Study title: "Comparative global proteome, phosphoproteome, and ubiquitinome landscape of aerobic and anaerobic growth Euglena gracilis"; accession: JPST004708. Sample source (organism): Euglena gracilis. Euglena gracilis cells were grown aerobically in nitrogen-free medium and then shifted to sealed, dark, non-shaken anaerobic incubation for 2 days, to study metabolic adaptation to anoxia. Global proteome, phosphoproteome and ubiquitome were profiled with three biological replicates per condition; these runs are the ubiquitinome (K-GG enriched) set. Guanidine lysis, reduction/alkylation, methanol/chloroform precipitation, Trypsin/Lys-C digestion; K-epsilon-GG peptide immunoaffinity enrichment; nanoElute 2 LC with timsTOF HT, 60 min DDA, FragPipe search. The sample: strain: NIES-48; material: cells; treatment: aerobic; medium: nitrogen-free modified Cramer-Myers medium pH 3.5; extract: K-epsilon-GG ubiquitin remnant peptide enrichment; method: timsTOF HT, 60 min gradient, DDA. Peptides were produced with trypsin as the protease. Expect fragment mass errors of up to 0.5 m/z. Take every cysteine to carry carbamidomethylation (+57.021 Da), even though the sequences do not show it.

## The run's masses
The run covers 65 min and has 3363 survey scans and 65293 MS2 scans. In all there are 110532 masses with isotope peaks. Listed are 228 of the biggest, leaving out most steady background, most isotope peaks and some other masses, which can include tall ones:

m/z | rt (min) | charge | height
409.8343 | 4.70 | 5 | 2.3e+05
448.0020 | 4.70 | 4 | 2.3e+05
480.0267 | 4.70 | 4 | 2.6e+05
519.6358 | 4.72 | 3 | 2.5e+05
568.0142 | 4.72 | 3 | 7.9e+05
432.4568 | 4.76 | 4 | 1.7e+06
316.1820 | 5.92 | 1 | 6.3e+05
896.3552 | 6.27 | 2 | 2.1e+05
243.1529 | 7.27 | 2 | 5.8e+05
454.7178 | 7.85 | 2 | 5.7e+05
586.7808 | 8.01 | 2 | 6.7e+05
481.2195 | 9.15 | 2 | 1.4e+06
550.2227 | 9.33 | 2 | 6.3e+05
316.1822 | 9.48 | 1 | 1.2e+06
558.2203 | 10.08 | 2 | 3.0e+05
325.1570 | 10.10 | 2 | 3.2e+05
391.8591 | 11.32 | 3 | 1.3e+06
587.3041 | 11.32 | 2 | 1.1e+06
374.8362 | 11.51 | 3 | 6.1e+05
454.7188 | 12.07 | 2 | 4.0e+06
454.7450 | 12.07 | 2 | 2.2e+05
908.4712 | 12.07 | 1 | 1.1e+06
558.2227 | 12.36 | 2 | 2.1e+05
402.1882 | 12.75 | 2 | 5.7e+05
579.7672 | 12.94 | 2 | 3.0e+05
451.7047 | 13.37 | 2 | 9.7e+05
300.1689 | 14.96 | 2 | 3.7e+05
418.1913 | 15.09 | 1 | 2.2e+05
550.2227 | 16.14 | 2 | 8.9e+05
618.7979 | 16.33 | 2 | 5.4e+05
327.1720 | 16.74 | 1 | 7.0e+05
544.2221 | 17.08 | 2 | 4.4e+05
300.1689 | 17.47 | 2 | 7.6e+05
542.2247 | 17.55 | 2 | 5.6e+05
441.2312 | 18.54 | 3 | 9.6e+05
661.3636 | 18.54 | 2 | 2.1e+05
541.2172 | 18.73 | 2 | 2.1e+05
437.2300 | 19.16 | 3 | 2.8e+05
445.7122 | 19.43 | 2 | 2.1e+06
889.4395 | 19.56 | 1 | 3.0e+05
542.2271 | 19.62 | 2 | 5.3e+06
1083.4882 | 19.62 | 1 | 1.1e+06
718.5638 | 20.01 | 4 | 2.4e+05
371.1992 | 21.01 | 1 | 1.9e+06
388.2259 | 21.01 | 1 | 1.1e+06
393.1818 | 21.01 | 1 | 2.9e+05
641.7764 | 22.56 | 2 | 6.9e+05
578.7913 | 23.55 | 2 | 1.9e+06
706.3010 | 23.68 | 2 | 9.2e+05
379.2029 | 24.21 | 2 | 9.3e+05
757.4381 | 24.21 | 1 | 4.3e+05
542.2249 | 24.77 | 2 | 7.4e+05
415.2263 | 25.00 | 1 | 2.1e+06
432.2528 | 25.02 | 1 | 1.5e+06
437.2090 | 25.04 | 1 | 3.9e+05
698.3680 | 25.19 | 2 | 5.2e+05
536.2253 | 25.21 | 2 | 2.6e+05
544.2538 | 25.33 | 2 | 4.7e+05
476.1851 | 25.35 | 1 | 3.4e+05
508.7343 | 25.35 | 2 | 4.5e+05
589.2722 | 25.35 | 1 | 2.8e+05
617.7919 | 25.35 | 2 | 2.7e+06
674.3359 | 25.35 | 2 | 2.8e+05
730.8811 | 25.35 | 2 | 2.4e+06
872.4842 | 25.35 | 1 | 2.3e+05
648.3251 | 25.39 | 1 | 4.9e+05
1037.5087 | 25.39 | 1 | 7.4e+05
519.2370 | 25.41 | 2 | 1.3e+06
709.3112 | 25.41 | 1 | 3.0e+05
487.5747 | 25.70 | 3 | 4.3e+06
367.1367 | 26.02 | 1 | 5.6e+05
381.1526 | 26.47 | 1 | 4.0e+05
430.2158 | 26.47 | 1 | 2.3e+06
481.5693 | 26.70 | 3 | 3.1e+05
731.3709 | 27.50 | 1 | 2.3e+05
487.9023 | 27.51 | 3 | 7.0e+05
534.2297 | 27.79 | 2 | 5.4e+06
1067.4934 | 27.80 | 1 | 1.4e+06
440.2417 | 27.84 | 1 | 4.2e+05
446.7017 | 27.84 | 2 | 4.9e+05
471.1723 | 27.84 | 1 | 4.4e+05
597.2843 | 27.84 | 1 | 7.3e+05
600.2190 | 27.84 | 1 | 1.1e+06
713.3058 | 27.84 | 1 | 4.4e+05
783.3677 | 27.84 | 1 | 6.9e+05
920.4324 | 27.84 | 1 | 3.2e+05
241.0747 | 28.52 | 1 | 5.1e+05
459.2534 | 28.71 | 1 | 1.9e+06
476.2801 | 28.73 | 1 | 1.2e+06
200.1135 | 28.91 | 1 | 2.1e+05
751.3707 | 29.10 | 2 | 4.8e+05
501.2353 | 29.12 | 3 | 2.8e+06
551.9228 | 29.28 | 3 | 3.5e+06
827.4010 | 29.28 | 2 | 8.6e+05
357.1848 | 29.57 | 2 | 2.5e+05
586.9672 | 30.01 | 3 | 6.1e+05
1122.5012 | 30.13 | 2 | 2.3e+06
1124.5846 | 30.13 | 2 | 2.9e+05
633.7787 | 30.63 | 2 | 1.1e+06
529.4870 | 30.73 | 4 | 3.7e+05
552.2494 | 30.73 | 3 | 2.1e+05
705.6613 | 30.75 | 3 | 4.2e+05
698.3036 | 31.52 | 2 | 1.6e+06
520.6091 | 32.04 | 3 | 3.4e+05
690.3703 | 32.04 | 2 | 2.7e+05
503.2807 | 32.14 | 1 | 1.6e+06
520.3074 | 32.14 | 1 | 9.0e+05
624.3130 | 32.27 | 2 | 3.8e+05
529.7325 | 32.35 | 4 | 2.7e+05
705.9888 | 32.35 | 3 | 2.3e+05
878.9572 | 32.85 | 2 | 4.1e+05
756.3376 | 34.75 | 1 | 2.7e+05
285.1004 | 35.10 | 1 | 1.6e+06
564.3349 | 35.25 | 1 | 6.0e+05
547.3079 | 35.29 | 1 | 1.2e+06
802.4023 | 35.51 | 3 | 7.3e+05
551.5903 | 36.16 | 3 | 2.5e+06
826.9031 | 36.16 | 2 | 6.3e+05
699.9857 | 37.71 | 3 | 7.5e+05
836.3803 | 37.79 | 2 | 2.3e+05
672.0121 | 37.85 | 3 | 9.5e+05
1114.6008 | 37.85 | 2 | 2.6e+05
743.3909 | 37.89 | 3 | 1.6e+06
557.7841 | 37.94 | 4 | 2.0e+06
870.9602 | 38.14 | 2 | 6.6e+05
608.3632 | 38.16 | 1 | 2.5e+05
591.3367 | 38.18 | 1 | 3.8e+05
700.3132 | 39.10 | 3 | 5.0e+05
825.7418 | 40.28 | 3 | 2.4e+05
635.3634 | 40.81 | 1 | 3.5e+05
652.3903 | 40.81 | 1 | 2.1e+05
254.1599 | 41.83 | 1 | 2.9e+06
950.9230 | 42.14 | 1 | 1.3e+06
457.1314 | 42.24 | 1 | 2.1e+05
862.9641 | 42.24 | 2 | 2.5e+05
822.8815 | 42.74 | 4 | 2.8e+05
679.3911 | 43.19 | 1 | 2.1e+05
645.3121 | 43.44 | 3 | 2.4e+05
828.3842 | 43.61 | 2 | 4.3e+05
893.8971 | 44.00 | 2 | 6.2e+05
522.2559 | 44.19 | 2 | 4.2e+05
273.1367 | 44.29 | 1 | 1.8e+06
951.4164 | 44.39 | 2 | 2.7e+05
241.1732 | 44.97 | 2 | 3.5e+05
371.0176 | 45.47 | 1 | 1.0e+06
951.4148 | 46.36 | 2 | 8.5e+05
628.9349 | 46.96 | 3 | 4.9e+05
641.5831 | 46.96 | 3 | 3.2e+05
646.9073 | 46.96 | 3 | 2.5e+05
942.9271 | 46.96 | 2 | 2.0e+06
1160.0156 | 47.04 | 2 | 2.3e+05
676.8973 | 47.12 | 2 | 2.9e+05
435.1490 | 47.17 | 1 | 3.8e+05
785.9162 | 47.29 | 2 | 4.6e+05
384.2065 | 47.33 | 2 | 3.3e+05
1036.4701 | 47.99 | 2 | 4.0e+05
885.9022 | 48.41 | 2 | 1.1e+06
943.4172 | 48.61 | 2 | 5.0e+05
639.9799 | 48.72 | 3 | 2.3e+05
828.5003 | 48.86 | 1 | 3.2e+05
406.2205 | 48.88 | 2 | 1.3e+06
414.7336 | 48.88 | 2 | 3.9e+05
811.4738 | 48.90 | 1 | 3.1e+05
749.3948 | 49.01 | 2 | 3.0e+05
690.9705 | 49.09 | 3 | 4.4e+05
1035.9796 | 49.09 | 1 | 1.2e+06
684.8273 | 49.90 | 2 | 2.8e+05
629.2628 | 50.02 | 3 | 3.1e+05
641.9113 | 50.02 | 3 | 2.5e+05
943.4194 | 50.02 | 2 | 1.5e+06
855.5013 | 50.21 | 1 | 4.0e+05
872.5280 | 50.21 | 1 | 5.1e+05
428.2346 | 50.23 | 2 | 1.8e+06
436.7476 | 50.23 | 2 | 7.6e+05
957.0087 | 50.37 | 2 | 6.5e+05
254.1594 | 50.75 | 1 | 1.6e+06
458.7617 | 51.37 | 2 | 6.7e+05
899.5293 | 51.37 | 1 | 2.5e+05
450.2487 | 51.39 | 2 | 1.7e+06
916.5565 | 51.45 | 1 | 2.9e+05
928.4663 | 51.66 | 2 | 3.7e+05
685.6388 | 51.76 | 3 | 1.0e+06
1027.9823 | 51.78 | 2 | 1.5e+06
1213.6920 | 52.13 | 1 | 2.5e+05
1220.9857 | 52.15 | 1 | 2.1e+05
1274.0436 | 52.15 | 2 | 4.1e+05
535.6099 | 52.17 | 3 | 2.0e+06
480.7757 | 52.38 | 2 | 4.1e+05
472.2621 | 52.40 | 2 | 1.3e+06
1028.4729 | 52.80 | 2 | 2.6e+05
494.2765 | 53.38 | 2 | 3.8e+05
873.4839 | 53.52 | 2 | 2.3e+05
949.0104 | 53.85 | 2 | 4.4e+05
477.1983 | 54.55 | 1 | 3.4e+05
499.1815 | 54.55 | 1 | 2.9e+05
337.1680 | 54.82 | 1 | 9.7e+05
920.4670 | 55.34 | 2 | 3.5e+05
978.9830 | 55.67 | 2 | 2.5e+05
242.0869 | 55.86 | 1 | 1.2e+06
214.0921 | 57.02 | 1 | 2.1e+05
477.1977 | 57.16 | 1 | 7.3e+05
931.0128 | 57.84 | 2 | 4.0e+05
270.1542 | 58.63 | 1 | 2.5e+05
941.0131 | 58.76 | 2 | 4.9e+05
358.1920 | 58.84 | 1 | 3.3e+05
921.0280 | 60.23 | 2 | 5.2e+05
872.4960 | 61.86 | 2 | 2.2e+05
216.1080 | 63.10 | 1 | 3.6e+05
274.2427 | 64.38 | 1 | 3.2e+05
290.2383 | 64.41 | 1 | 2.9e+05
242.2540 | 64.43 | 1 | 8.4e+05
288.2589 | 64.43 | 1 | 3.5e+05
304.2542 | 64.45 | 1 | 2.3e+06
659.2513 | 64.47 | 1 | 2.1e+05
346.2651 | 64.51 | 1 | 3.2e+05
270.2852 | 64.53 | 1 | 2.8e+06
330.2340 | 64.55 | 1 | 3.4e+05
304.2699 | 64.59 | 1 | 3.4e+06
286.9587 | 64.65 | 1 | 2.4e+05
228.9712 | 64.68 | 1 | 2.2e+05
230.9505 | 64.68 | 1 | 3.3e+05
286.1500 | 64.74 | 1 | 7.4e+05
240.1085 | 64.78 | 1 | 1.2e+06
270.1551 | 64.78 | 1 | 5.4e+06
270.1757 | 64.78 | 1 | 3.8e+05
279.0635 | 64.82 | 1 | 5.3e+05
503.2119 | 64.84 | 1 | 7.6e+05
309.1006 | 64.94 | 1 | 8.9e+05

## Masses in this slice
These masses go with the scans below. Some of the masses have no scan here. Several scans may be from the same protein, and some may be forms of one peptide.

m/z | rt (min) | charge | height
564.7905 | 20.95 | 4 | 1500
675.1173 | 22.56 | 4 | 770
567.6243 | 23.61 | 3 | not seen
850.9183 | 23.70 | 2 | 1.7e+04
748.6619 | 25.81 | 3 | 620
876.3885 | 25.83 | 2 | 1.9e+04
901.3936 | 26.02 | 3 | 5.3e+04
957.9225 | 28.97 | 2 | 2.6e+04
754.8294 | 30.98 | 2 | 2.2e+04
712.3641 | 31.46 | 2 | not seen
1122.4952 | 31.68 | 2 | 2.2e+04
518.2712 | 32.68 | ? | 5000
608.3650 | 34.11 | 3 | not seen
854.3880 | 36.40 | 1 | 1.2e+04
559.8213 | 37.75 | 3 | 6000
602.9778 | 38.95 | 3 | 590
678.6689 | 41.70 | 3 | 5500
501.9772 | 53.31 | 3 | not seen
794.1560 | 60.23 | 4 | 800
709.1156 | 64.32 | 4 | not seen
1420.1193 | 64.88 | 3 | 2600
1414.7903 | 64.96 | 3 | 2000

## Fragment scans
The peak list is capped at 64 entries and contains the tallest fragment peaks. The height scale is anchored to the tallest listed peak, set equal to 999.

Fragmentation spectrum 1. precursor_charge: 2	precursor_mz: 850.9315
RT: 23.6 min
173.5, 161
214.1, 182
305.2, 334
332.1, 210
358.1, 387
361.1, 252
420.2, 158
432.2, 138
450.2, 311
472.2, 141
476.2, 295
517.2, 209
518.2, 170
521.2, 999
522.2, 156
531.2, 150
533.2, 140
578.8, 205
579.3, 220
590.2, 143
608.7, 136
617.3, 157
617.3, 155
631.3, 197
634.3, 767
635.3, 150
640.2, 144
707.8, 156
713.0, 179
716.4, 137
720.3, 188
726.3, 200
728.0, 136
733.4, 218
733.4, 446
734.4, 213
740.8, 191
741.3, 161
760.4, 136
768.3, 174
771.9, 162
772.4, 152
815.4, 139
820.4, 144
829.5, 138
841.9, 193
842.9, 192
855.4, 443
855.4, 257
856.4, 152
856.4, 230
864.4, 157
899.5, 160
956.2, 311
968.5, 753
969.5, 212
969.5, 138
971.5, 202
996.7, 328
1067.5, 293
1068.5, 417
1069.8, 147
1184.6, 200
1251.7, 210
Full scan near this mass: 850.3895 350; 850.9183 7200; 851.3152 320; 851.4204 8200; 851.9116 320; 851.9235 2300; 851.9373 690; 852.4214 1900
ID: ASGAYAIVISHNPDTGK [99%]
Fragment matches:
- y3, 305.2
- y4, 420.2
- b5-H2O, 432.2
- b5, 450.2
- y5, 517.2
- b6, 521.2
- b6 isotope, 522.2
- b7-NH3 or y12-H2O++, 617.3
- y6, 631.3
- b7, 634.3
- b7 isotope, 635.3
- y13++, 707.8
- b8, 733.4
- b8 isotope, 734.4
- y7, 768.3
- y15++, 771.9
- y16++, 815.4
- precursor-H2O++, 841.9
- y8, 855.4
- y9, 968.5
- y9 isotope, 969.5
- y10, 1067.5
- b12, 1184.6
- y12, 1251.7

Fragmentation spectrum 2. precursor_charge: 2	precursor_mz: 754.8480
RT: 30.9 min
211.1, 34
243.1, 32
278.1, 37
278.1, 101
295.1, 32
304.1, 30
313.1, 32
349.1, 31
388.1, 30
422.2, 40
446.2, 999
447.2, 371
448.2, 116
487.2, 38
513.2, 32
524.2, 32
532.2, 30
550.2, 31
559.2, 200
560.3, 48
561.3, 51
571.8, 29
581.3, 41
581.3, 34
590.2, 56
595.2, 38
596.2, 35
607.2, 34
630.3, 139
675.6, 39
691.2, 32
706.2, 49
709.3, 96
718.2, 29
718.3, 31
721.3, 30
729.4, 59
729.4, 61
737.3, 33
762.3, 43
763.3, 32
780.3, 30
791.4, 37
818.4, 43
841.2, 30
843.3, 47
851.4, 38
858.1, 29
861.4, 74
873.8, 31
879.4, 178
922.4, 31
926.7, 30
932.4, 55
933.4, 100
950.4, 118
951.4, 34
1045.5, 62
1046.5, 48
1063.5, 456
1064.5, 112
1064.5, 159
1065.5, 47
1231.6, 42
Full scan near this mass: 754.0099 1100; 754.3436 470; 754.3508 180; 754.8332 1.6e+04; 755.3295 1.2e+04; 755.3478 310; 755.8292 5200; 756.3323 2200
ID: GGASGYDTAVALPASGD [90%]
Fragment matches:
- y3, 278.1
- y4, 349.1
- y5, 446.2
- y5 isotope, 447.2
- y6, 559.2
- y6 isotope, 560.3
- b7-H2O, 590.2
- y7, 630.3
- b8-H2O, 691.2
- b8, 709.3
- y8, 729.4
- b9-H2O, 762.3
- b9, 780.3
- a10, 851.4
- b10-H2O, 861.4
- b10, 879.4
- a11, 922.4
- b11-H2O, 932.4
- b11-NH3, 933.4
- b11, 950.4
- b11 isotope, 951.4
- b12-H2O, 1045.5
- b12-H2O isotope, 1046.5
- b12, 1063.5
- b12 isotope, 1064.5
- b14, 1231.6

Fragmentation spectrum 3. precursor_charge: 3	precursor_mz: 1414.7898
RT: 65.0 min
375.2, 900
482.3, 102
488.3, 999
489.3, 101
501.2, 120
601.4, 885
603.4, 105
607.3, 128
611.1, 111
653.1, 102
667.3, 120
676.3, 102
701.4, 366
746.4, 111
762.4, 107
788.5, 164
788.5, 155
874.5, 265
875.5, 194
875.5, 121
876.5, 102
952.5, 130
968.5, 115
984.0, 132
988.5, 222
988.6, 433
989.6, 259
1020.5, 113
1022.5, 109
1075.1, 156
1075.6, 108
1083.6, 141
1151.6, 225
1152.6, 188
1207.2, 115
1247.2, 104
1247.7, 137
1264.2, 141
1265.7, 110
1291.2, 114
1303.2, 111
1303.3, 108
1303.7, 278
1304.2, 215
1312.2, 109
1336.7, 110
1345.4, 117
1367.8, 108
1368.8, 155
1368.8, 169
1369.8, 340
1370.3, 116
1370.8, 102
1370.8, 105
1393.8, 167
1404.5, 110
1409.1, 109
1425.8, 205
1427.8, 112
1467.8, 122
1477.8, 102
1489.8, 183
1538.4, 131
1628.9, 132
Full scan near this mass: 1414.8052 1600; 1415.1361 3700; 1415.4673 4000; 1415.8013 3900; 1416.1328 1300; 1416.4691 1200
ID: VLPGWGTAGIMLIFM(+15.99)TLFAIFLTIILEIYNSSVILDIK [50%]; VLPGWGTAGIM(+15.99)LIFMTLFAIFLTIILEIYNSSVILDIK [10%]
Too few site-determining ions to place the modification firmly.
Fragment matches (top candidate):
- y3, 375.2
- y4, 488.3
- y4 isotope, 489.3
- y5, 601.4
- y8, 874.5
- b10, 952.5
- y9, 988.6
- y9 isotope, 989.6
- b20++, 1075.1
- b11, 1083.6
- y10, 1151.6
- y10 isotope, 1152.6
- y11-NH3, 1247.7
- b24-H2O++, 1303.2
- b24++, 1312.2
- b25++, 1368.8
- y12, 1393.8
- b27++ or y13-NH3, 1489.8

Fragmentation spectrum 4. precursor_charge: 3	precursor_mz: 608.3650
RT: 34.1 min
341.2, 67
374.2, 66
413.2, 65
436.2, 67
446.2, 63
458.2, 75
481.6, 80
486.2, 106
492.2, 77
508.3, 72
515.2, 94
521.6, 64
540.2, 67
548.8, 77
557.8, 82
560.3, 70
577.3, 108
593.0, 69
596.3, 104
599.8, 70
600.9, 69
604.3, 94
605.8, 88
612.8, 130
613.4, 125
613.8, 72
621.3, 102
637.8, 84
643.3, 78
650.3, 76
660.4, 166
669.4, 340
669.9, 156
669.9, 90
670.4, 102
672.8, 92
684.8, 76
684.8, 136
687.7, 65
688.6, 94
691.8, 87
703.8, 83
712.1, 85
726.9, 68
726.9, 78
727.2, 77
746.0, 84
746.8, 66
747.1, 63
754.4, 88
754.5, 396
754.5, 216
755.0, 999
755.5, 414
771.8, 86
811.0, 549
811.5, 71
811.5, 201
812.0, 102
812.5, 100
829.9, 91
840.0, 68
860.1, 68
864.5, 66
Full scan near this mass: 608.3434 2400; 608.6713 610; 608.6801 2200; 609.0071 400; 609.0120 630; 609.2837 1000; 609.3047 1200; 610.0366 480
ID: AMIGLIAGGGRIEKPVLK [90%]
Fragment matches:
- b5, 486.2
- y10++, 548.8
- y11++, 577.3
- y12++, 612.8
- y13++, 669.4
- b8, 727.2
- y15++, 755.0
- y16++, 811.0

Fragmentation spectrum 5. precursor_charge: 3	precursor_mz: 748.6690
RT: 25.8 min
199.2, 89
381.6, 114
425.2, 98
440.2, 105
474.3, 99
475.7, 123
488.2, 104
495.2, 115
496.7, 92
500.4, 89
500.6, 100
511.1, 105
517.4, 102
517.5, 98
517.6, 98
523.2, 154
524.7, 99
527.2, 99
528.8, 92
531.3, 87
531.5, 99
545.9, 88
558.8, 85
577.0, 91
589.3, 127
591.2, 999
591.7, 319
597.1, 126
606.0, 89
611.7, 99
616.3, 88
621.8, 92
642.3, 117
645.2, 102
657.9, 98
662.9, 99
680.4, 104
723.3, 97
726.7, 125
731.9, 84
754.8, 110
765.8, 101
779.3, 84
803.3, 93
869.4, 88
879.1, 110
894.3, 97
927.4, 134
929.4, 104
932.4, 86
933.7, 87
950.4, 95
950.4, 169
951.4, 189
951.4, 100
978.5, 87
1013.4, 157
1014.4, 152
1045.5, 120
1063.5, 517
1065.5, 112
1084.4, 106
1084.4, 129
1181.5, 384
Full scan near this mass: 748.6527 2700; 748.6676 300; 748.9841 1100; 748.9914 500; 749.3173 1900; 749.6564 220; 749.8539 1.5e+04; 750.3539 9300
Relative to scan 2, this peptide measures about 735.30 Da heavier. Shared peaks include that scan's b11 and b12. Moved by the same mass: scan 2's y3 to 1013.4 (y9 here), y4 to 1084.4 (y10 here), y5 to 1181.5 (y11 here).
ID: GGASGYDTAVALPASGDDEEYAK [90%]
Fragment matches:
- b11++, 475.7
- b12-H2O++, 523.2
- y11++, 591.2
- b14++, 616.3
- b18++, 803.3
- y7, 869.4
- b20++ or b11-H2O, 932.4
- b11, 950.4
- y9, 1013.4
- b12-H2O, 1045.5
- b12, 1063.5
- y21++, 1065.5
- y10, 1084.4
- y11, 1181.5

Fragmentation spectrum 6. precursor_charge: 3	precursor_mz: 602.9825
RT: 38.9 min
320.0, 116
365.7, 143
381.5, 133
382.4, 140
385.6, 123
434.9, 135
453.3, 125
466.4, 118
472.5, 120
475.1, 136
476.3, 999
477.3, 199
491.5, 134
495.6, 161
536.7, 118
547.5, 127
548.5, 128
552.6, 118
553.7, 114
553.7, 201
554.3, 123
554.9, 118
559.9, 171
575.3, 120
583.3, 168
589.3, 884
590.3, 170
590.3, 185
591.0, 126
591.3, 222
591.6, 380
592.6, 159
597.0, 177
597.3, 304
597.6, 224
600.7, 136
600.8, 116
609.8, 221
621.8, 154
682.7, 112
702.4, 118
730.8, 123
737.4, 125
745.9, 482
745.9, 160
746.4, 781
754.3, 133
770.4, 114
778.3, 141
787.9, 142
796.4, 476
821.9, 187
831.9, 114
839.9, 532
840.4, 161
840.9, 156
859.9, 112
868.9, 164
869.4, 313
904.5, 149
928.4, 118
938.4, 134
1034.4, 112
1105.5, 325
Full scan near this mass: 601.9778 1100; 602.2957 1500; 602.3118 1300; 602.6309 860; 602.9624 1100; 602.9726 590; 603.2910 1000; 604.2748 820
ID: AGSTGERPFSDIITSIR [99%]
Fragment matches:
- y4, 476.3
- y4 isotope, 477.3
- y5, 589.3
- y5 isotope, 590.3
- precursor-H2O+++, 597.3
- b12++, 609.8
- y6, 702.4
- y13++, 746.4
- y14++, 796.4
- y15++, 839.9
- y8, 904.5
- b11, 1105.5

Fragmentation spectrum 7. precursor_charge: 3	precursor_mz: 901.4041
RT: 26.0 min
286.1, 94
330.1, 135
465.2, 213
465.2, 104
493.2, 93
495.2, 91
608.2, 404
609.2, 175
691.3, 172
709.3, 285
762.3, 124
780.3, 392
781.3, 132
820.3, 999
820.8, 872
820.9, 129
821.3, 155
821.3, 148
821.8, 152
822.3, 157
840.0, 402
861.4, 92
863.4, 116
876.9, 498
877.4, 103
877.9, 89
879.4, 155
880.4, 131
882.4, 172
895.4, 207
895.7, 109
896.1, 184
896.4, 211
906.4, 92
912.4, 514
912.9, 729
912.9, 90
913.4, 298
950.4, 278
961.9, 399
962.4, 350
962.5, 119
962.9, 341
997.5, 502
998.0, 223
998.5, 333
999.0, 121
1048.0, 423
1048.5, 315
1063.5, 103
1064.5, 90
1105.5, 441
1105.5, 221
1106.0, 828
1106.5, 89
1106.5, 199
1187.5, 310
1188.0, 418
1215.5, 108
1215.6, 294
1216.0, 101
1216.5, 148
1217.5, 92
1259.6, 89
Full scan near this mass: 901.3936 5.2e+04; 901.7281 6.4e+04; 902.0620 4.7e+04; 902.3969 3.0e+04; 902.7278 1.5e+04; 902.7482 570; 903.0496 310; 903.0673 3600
Compared with scan 5, this peptide measures about 458.21 Da heavier. Recurring here: scan 5's b11 and b12. Shifted by that mass, divided by the ion's charge: scan 5's y11++ to 820.3 (y15++ here).
ID: GGASGYDTAVALPASGDDEEYAKENSK [90%]
Fragment matches:
- b5, 330.1
- a6, 465.2
- b6, 493.2
- b7, 608.2
- b7 isotope, 609.2
- b8-H2O, 691.3
- b8, 709.3
- b9-H2O, 762.3
- b9, 780.3
- b9 isotope, 781.3
- y15++, 820.3
- y7-NH3, 822.3
- y24+++, 840.0
- b10-H2O, 861.4
- y16++, 876.9
- b10, 879.4
- precursor-H2O+++, 895.7
- y17++, 912.9
- b11, 950.4
- y18++, 961.9
- y19++, 997.5
- y20++, 1048.0
- b12, 1063.5
- y21++, 1106.0
- y23++, 1215.6
- y24++, 1259.6

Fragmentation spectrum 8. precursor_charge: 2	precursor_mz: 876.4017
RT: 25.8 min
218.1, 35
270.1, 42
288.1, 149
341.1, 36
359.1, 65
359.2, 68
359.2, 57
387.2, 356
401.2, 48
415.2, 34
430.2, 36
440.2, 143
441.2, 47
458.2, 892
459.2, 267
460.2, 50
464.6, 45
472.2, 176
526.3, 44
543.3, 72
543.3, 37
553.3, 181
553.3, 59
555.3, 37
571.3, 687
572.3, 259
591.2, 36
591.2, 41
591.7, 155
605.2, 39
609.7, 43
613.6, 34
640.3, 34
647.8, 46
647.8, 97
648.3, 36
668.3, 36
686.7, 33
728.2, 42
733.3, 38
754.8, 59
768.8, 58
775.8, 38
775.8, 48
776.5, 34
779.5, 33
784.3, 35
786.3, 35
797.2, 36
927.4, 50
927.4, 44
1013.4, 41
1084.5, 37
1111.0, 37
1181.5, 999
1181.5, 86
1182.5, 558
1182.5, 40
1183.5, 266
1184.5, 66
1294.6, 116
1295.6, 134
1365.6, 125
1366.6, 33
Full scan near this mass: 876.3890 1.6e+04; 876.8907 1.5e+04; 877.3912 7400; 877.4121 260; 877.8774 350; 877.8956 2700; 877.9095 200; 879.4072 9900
Compared with scan 5, this peptide measures about 492.20 Da lighter. The two peak together, so the shorter may have broken off the longer in the ion source. Shared peaks include scan 5's y9, y10 and y11. Moved by the same mass: that scan's b11 to 458.2 (b5 here), b12 to 571.3 (b6 here).
ID: DTAVALPASGDDEEYAK [99%]
Fragment matches:
- y2, 218.1
- b3-H2O, 270.1
- b3, 288.1
- a4, 359.2
- b4, 387.2
- a5, 430.2
- b5-H2O, 440.2
- b5, 458.2
- b5 isotope, 459.2
- a6, 543.3
- b6-H2O, 553.3
- b6, 571.3
- b6 isotope, 572.3
- y11++, 591.7
- a7, 640.3
- y12++, 647.8
- b7, 668.3
- y9, 1013.4
- y10, 1084.5
- y11, 1181.5
- y12, 1294.6
- y13, 1365.6
- y13 isotope, 1366.6

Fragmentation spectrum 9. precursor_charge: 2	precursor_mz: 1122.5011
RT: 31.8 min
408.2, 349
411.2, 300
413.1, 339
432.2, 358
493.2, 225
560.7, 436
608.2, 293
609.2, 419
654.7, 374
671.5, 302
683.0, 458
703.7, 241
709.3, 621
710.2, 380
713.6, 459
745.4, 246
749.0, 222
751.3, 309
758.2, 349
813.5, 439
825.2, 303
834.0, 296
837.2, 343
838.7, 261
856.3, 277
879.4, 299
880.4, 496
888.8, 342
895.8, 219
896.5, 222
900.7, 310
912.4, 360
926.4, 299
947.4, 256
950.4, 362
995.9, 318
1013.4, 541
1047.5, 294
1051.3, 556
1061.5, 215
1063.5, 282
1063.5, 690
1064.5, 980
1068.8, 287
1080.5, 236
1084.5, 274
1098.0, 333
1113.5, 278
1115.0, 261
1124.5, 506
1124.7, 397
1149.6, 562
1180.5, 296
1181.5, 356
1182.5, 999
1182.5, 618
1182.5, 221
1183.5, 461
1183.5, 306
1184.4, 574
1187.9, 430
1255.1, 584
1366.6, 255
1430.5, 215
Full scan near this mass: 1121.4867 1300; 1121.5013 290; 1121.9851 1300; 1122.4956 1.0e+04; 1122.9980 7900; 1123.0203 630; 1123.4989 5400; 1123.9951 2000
Same neutral mass as scan 5, at another charge, but 6 min later. The peaks in common include that scan's b11, b12, y9, y10 and y11.
ID: GGASGYDTAVALPASGDDEEYAK [90%]
Fragment matches:
- b6, 493.2
- b7, 608.2
- b8, 709.3
- b10, 879.4
- y8, 926.4
- b11, 950.4
- y9, 1013.4
- b12, 1063.5
- y10, 1084.5
- precursor-H2O++, 1113.5
- y11, 1181.5

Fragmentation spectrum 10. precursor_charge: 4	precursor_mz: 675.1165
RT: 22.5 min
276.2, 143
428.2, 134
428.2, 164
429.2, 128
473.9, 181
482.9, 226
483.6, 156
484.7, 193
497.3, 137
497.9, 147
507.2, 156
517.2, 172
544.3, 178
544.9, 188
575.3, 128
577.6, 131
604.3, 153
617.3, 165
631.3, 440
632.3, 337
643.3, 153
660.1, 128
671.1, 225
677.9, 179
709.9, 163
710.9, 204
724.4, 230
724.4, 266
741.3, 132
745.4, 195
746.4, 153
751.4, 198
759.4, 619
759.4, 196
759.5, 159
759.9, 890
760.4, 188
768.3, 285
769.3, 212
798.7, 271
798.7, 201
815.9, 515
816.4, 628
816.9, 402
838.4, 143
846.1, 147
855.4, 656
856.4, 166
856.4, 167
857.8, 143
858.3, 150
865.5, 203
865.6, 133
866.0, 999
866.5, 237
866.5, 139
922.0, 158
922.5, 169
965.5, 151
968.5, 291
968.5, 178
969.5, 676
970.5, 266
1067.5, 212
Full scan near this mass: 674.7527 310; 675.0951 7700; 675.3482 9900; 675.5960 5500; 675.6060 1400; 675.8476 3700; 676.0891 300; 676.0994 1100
Relative to scan 1, the neutral mass is about 996.59 Da heavier. The peaks in common include that scan's y5, y6, y7, y8, y9 and y10.
ID: VADRSRLAKASGAYAIVISHNPDTGK [90%]
Fragment matches:
- y9++, 484.7
- y5, 517.2
- y6, 631.3
- b15++, 759.9
- y7, 768.3
- b16++, 816.4
- y8-NH3, 838.4
- y8, 855.4
- y8 isotope, 856.4
- b17++, 866.0
- b18++, 922.0
- b19++, 965.5
- y9, 968.5
- y10, 1067.5

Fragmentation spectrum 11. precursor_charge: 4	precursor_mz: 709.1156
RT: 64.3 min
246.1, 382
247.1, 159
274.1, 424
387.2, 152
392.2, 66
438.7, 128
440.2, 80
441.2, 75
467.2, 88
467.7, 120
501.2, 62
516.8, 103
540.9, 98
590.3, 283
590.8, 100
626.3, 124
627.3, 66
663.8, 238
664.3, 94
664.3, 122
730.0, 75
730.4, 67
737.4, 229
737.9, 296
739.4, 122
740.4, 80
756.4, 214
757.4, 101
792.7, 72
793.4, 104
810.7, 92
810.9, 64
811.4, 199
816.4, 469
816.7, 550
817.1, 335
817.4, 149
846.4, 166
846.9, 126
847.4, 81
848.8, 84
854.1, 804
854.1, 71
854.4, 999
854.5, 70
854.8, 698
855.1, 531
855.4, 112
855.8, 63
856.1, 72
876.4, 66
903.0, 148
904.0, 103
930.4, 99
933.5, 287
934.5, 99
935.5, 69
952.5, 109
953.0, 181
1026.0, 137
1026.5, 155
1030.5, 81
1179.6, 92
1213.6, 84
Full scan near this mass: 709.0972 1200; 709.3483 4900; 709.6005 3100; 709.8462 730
ID: SWLATSHFVLAFFFFVGHLWHAGR [99%]
Fragment matches:
- a2, 246.1
- b2, 274.1
- b3, 387.2
- b7++, 392.2
- y7++, 438.7
- y8++, 467.2
- y9++, 516.8
- y10++, 590.3
- y5, 626.3
- y5 isotope, 627.3
- y11++, 663.8
- y18+++, 730.0
- y12++, 737.9
- y6, 739.4
- y13++, 811.4
- y21+++, 816.7
- y14++, 846.4
- y22+++, 854.4
- y7, 876.4
- y15++, 903.0
- b8, 930.4
- y8, 933.5
- y8 isotope, 934.5
- y16++, 953.0
- y17++, 1026.5
- y10, 1179.6
- b11, 1213.6

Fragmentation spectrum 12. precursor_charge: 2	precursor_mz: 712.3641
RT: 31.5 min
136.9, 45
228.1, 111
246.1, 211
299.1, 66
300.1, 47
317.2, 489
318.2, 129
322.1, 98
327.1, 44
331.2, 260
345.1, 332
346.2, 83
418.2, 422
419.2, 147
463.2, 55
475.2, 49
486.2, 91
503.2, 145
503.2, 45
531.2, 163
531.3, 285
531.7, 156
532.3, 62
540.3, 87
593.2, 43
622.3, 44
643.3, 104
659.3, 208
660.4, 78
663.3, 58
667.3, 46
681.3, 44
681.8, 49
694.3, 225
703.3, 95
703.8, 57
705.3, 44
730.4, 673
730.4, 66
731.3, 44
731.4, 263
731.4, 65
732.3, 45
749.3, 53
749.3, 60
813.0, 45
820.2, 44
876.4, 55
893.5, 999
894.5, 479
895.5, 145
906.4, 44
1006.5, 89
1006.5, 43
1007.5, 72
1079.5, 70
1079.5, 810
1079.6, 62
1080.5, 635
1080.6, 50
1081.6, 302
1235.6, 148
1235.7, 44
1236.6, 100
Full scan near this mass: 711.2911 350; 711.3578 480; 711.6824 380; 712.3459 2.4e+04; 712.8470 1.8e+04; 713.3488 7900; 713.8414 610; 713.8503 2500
ID: TSGVWYAQISPSK [99%]
Fragment matches:
- b3-H2O, 228.1
- b3, 246.1
- a4, 317.2
- b4-H2O, 327.1
- y3, 331.2
- b4, 345.1
- y4, 418.2
- y4 isotope, 419.2
- a5, 503.2
- b5 or y5, 531.2
- y9++, 540.3
- y6, 659.3
- y6 isotope, 660.4
- b6, 694.3
- precursor-H2O++, 703.3
- y7, 730.4
- y8, 893.5
- y8 isotope, 894.5
- b9, 1006.5
- y9, 1079.5
- y11, 1235.6

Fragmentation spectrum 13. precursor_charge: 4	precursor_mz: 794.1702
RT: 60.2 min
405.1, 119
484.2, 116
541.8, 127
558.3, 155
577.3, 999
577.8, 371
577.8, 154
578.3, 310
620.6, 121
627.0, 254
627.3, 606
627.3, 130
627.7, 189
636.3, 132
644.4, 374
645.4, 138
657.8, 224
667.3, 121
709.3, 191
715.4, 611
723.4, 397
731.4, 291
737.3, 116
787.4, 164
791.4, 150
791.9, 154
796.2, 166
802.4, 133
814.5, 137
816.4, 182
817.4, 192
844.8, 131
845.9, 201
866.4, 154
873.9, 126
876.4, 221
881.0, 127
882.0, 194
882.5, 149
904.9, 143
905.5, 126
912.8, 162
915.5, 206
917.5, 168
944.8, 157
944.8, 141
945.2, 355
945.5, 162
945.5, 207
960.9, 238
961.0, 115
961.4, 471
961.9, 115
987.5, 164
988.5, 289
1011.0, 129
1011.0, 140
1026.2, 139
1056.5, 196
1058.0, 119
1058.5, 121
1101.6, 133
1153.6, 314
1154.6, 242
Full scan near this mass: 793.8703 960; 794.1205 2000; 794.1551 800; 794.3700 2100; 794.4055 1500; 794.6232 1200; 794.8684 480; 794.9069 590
ID: VEIPHFYLTVDVAVEKMKEMVAALNAGAK [99%]
Fragment matches:
- y7-NH3, 627.3
- y7, 644.4
- y7 isotope, 645.4
- b11++, 657.8
- y8, 715.4
- b6, 723.4
- y14++, 731.4
- y15++, 796.2
- y9, 814.5
- y16++, 845.9
- y17++, 881.0
- y26+++, 945.2
- y10, 945.5
- y19++, 988.5
- y11-H2O, 1056.5

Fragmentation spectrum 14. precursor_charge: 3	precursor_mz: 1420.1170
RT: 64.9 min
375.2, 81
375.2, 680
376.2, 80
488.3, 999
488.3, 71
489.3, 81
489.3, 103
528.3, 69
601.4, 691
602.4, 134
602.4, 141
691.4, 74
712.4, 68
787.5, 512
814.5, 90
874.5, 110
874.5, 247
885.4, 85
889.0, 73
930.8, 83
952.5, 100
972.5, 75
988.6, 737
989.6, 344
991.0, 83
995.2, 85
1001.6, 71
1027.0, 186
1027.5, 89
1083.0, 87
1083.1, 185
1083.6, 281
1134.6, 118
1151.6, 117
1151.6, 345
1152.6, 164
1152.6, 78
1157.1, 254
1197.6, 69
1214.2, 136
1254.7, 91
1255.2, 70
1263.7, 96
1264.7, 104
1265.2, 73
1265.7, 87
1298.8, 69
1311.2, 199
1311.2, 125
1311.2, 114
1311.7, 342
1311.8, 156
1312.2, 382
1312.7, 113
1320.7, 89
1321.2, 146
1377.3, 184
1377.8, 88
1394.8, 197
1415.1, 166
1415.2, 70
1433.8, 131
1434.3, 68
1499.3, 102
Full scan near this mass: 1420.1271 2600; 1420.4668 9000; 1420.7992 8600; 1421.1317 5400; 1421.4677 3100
ID: VLPGWGTAGIM(+15.99)LIFM(+15.99)TLFAIFLTIILEIYNSSVILDIK [90%]
Fragment matches:
- y3, 375.2
- y3 isotope, 376.2
- y4, 488.3
- y5, 601.4
- y5 isotope, 602.4
- y7, 787.5
- y8, 874.5
- b10, 952.5
- y9, 988.6
- y9 isotope, 989.6
- b18++, 991.0
- b19++, 1027.0
- b20++, 1083.6
- y10-NH3, 1134.6
- y10, 1151.6
- y10 isotope, 1152.6
- b21++, 1157.1
- b23-H2O++, 1254.7
- b23++, 1263.7
- y11, 1264.7
- b24-H2O++ or y23-H2O++, 1311.2
- y23++ or b24++, 1320.7
- b26++, 1433.8

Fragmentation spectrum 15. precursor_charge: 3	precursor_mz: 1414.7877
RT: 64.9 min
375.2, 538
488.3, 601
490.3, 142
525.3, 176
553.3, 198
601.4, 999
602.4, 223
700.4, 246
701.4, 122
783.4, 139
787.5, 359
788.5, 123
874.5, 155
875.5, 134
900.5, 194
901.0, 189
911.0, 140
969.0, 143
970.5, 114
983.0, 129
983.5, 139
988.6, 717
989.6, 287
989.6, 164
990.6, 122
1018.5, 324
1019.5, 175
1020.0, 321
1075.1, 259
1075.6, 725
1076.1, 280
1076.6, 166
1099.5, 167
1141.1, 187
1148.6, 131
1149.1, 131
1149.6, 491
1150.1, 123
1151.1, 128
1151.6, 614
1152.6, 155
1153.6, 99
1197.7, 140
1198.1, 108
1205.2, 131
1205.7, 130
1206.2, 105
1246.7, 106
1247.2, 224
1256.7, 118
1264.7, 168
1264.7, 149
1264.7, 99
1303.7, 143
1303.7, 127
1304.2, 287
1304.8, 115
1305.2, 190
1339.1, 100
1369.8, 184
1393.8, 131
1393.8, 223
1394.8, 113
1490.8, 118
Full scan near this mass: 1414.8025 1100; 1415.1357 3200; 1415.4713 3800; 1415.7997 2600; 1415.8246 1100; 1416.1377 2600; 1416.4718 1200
Against scan 14, this peptide measures about 15.99 Da lighter. The peaks in common include scan 14's y3, y4, y5, y7, y8, y9, y10 and y11. Moved by the same mass, divided by the ion's charge: that scan's b19++ to 1018.5, b20++ to 1075.6, b21++ to 1148.6.
ID: VLPGWGTAGIM(+15.99)LIFMTLFAIFLTIILEIYNSSVILDIK [70%]; VLPGWGTAGIMLIFM(+15.99)TLFAIFLTIILEIYNSSVILDIK [15%]
Too few site-determining ions to place the modification firmly.
Fragment matches (top candidate):
- y3, 375.2
- y4, 488.3
- a5, 525.3
- b5, 553.3
- y5, 601.4
- y5 isotope, 602.4
- y6, 700.4
- y6 isotope, 701.4
- y7, 787.5
- y7 isotope, 788.5
- y8, 874.5
- y9-H2O, 970.5
- y9, 988.6
- y9 isotope, 989.6
- b19++, 1018.5
- b20++, 1075.6
- b11, 1099.5
- b21++, 1148.6
- y10, 1151.6
- y10 isotope, 1152.6
- b22++, 1205.2
- y11-H2O or b23-H2O++, 1246.7
- y11, 1264.7
- y12, 1393.8
- y12 isotope, 1394.8

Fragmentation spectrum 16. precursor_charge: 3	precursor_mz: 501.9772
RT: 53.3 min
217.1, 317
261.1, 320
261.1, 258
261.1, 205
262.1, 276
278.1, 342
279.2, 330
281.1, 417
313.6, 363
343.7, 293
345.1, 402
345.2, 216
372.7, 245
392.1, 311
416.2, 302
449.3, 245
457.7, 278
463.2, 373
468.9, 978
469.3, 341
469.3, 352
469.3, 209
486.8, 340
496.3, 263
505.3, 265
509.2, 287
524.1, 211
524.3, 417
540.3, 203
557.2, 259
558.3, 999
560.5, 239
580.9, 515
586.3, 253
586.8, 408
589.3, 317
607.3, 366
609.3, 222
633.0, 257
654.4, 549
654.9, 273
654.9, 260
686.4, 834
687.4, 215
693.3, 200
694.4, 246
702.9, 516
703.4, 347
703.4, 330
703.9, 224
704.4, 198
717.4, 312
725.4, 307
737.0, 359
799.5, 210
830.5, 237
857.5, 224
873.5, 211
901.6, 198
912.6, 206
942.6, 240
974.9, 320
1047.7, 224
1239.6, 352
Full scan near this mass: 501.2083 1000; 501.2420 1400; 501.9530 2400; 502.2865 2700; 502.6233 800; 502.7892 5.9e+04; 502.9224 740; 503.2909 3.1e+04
ID: VPFLFTIKNLLAK [99%]
Fragment matches:
- y6++, 343.7
- y12+++, 469.3
- precursor-H2O+++, 496.3
- y9++, 524.3
- y5-H2O, 540.3
- y5, 558.3
- y10++, 580.9
- b5-H2O, 586.3
- y11++, 654.4
- y6, 686.4
- y6 isotope, 687.4
- y12++, 702.9
- y7, 799.5
- y9, 1047.7

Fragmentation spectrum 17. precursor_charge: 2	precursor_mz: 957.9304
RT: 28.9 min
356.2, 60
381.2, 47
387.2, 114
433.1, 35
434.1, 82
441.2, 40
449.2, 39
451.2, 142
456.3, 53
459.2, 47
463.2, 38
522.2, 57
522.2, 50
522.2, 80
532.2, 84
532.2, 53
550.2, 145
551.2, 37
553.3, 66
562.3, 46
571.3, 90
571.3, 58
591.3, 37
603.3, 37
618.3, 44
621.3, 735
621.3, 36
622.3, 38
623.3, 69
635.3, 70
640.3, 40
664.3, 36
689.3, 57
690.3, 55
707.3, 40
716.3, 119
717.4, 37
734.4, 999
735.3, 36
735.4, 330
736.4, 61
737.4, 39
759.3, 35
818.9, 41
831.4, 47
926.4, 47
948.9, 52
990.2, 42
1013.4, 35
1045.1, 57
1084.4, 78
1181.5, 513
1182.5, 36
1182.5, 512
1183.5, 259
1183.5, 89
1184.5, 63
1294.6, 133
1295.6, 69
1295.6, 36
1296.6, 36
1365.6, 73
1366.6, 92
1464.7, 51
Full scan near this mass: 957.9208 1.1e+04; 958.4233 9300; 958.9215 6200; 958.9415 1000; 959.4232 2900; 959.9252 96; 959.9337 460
Against scan 8, the neutral mass is about 163.06 Da heavier. Recurring here: scan 8's y9, y10, y11, y11++, y12 and y13. Moved by the same mass: scan 8's b3 to 451.2 (b4 here), b4 to 550.2 (b5 here), b5 to 621.3 (b6 here), b6 to 734.4 (b7 here), b7 to 831.4 (b8 here).
ID: YDTAVALPASGDDEEYAK [99%]
Fragment matches:
- y3, 381.2
- b4-H2O, 433.1
- b4-NH3, 434.1
- b4, 451.2
- a5, 522.2
- b5-H2O, 532.2
- b5, 550.2
- b5 isotope, 551.2
- y11++, 591.3
- b6-H2O, 603.3
- b6, 621.3
- b7-H2O, 716.3
- b7, 734.4
- b7 isotope, 735.3
- y16++, 818.9
- b8, 831.4
- y8, 926.4
- precursor-H2O++, 948.9
- y9, 1013.4
- y10, 1084.4
- y11, 1181.5
- y11 isotope, 1182.5
- y12, 1294.6
- y12 isotope, 1295.6
- y13, 1365.6
- y14, 1464.7

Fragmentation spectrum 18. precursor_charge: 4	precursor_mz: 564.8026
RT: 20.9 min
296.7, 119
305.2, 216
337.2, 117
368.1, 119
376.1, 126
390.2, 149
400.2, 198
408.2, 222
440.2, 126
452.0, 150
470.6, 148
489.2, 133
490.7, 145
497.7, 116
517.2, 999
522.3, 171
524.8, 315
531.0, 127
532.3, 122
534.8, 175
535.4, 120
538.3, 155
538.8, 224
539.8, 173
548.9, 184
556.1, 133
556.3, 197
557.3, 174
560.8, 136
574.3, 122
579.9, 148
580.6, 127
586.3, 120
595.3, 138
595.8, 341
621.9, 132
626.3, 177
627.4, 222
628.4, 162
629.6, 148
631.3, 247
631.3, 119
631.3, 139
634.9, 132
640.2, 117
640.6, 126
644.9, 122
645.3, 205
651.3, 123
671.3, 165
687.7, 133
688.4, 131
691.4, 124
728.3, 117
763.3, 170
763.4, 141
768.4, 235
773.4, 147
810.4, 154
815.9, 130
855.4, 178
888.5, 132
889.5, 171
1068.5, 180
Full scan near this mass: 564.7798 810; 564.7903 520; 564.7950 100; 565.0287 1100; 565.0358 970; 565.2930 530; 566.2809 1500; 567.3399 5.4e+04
Relative to scan 10, the neutral mass is about 441.26 Da lighter. Recurring here: that scan's y5, y6, y7 and y8. Moved by the same mass, divided by the ion's charge: scan 10's b15++ to 538.8 (b11++ here), b16++ to 595.8 (b12++ here), b17++ to 644.9 (b13++ here).
ID: SRLAKASGAYAIVISHNPDTGK [99%]
Fragment matches:
- y3, 305.2
- a4, 400.2
- y5, 517.2
- b11++, 538.8
- b5, 556.3
- b12++, 595.8
- y12++, 626.3
- b6, 627.4
- y6, 631.3
- b13++, 644.9
- y7, 768.4
- y8, 855.4

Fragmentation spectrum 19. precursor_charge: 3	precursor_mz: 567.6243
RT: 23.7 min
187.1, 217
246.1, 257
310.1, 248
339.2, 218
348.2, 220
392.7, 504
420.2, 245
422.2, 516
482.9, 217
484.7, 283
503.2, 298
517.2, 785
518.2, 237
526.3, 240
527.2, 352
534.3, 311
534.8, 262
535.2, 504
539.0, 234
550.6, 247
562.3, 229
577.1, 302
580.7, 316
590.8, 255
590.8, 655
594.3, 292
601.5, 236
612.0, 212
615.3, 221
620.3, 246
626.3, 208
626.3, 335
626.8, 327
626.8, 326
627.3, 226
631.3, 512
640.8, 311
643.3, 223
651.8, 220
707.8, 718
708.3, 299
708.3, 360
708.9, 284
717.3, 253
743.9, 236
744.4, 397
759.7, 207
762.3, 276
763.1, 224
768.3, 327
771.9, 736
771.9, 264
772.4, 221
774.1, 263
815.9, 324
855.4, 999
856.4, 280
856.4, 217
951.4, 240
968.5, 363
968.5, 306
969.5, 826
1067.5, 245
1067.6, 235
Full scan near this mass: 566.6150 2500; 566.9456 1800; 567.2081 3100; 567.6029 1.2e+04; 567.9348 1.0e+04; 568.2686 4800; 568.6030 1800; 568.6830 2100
The same neutral mass as scan 1, at another charge and at about the same time. Shared peaks include scan 1's y6, y7, y8, y9, y10, y13++, y15++ and y16++.
ID: ASGAYAIVISHNPDTGK [99%]
Fragment matches:
- y2-NH3, 187.1
- y4, 420.2
- y9++, 484.7
- b6-H2O, 503.2
- y5, 517.2
- y5 isotope, 518.2
- y10++, 534.3
- y11++, 590.8
- y12++, 626.3
- y6, 631.3
- y13++, 707.8
- y14++, 743.9
- y15-H2O++, 763.1
- y7, 768.3
- y15++, 771.9
- y16++, 815.9
- y8, 855.4
- y8 isotope, 856.4
- y9-NH3, 951.4
- y9, 968.5
- y10, 1067.5

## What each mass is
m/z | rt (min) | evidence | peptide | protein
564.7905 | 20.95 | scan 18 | SRLAKASGAYAIVISHNPDTGK | 60S large subunit ribosomal protein uL2 (A0A7L5NWP8)
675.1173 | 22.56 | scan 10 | VADRSRLAKASGAYAIVISHNPDTGK | 60S large subunit ribosomal protein uL2 (A0A7L5NWP8)
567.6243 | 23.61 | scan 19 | ASGAYAIVISHNPDTGK | 60S large subunit ribosomal protein uL2 (A0A7L5NWP8)
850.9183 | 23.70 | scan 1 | ASGAYAIVISHNPDTGK | 60S large subunit ribosomal protein uL2 (A0A7L5NWP8)
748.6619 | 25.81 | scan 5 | GGASGYDTAVALPASGDDEEYAK | PSBO
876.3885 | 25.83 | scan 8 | DTAVALPASGDDEEYAK | PSBO
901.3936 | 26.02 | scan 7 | GGASGYDTAVALPASGDDEEYAKENSK | PSBO
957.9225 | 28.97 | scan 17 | YDTAVALPASGDDEEYAK | PSBO
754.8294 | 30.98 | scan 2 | GGASGYDTAVALPASGD | PSBO
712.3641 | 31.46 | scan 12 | TSGVWYAQISPSK | PSBO
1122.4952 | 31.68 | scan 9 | GGASGYDTAVALPASGDDEEYAK | PSBO
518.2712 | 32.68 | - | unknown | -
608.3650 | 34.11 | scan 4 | AMIGLIAGGGRIEKPVLK | 60S large subunit ribosomal protein uL2 (A0A7L5NWP8)
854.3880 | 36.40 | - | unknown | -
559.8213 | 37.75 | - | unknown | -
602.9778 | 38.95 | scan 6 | AGSTGERPFSDIITSIR | psbE
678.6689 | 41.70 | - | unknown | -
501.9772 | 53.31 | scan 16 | VPFLFTIKNLLAK | PSBO
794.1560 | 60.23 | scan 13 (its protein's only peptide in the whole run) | VEIPHFYLTVDVAVEKMKEMVAALNAGAK | dihydrolipoyllysine-residue acetyltransferase (Q6KCM0) (rests on one peptide)
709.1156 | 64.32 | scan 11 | SWLATSHFVLAFFFFVGHLWHAGR | psbC
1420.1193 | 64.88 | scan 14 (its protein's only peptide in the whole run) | VLPGWGTAGIM(+15.99)LIFM(+15.99)TLFAIFLTIILEIYNSSVILDIK | psbH (rests on one peptide)
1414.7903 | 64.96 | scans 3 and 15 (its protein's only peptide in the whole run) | VLPGWGTAGIM(+15.99)LIFMTLFAIFLTIILEIYNSSVILDIK (site uncertain) | psbH (rests on one peptide)

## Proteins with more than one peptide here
- Scans 1, 4, 10, 18 and 19: 4 peptides of 60S large subunit ribosomal protein uL2 (A0A7L5NWP8, Euglena gracilis). These scans cover residues 120-145 and 164-181 of its 264 residues.
- Scans 2, 5, 7, 8, 9, 12, 16 and 17: 7 peptides of Oxygen-evolving enhancer protein 1, chloroplastic (PSBO, P46483, Euglena gracilis). These scans cover residues 214-226, 253-279 and 326-338 of its 338 residues.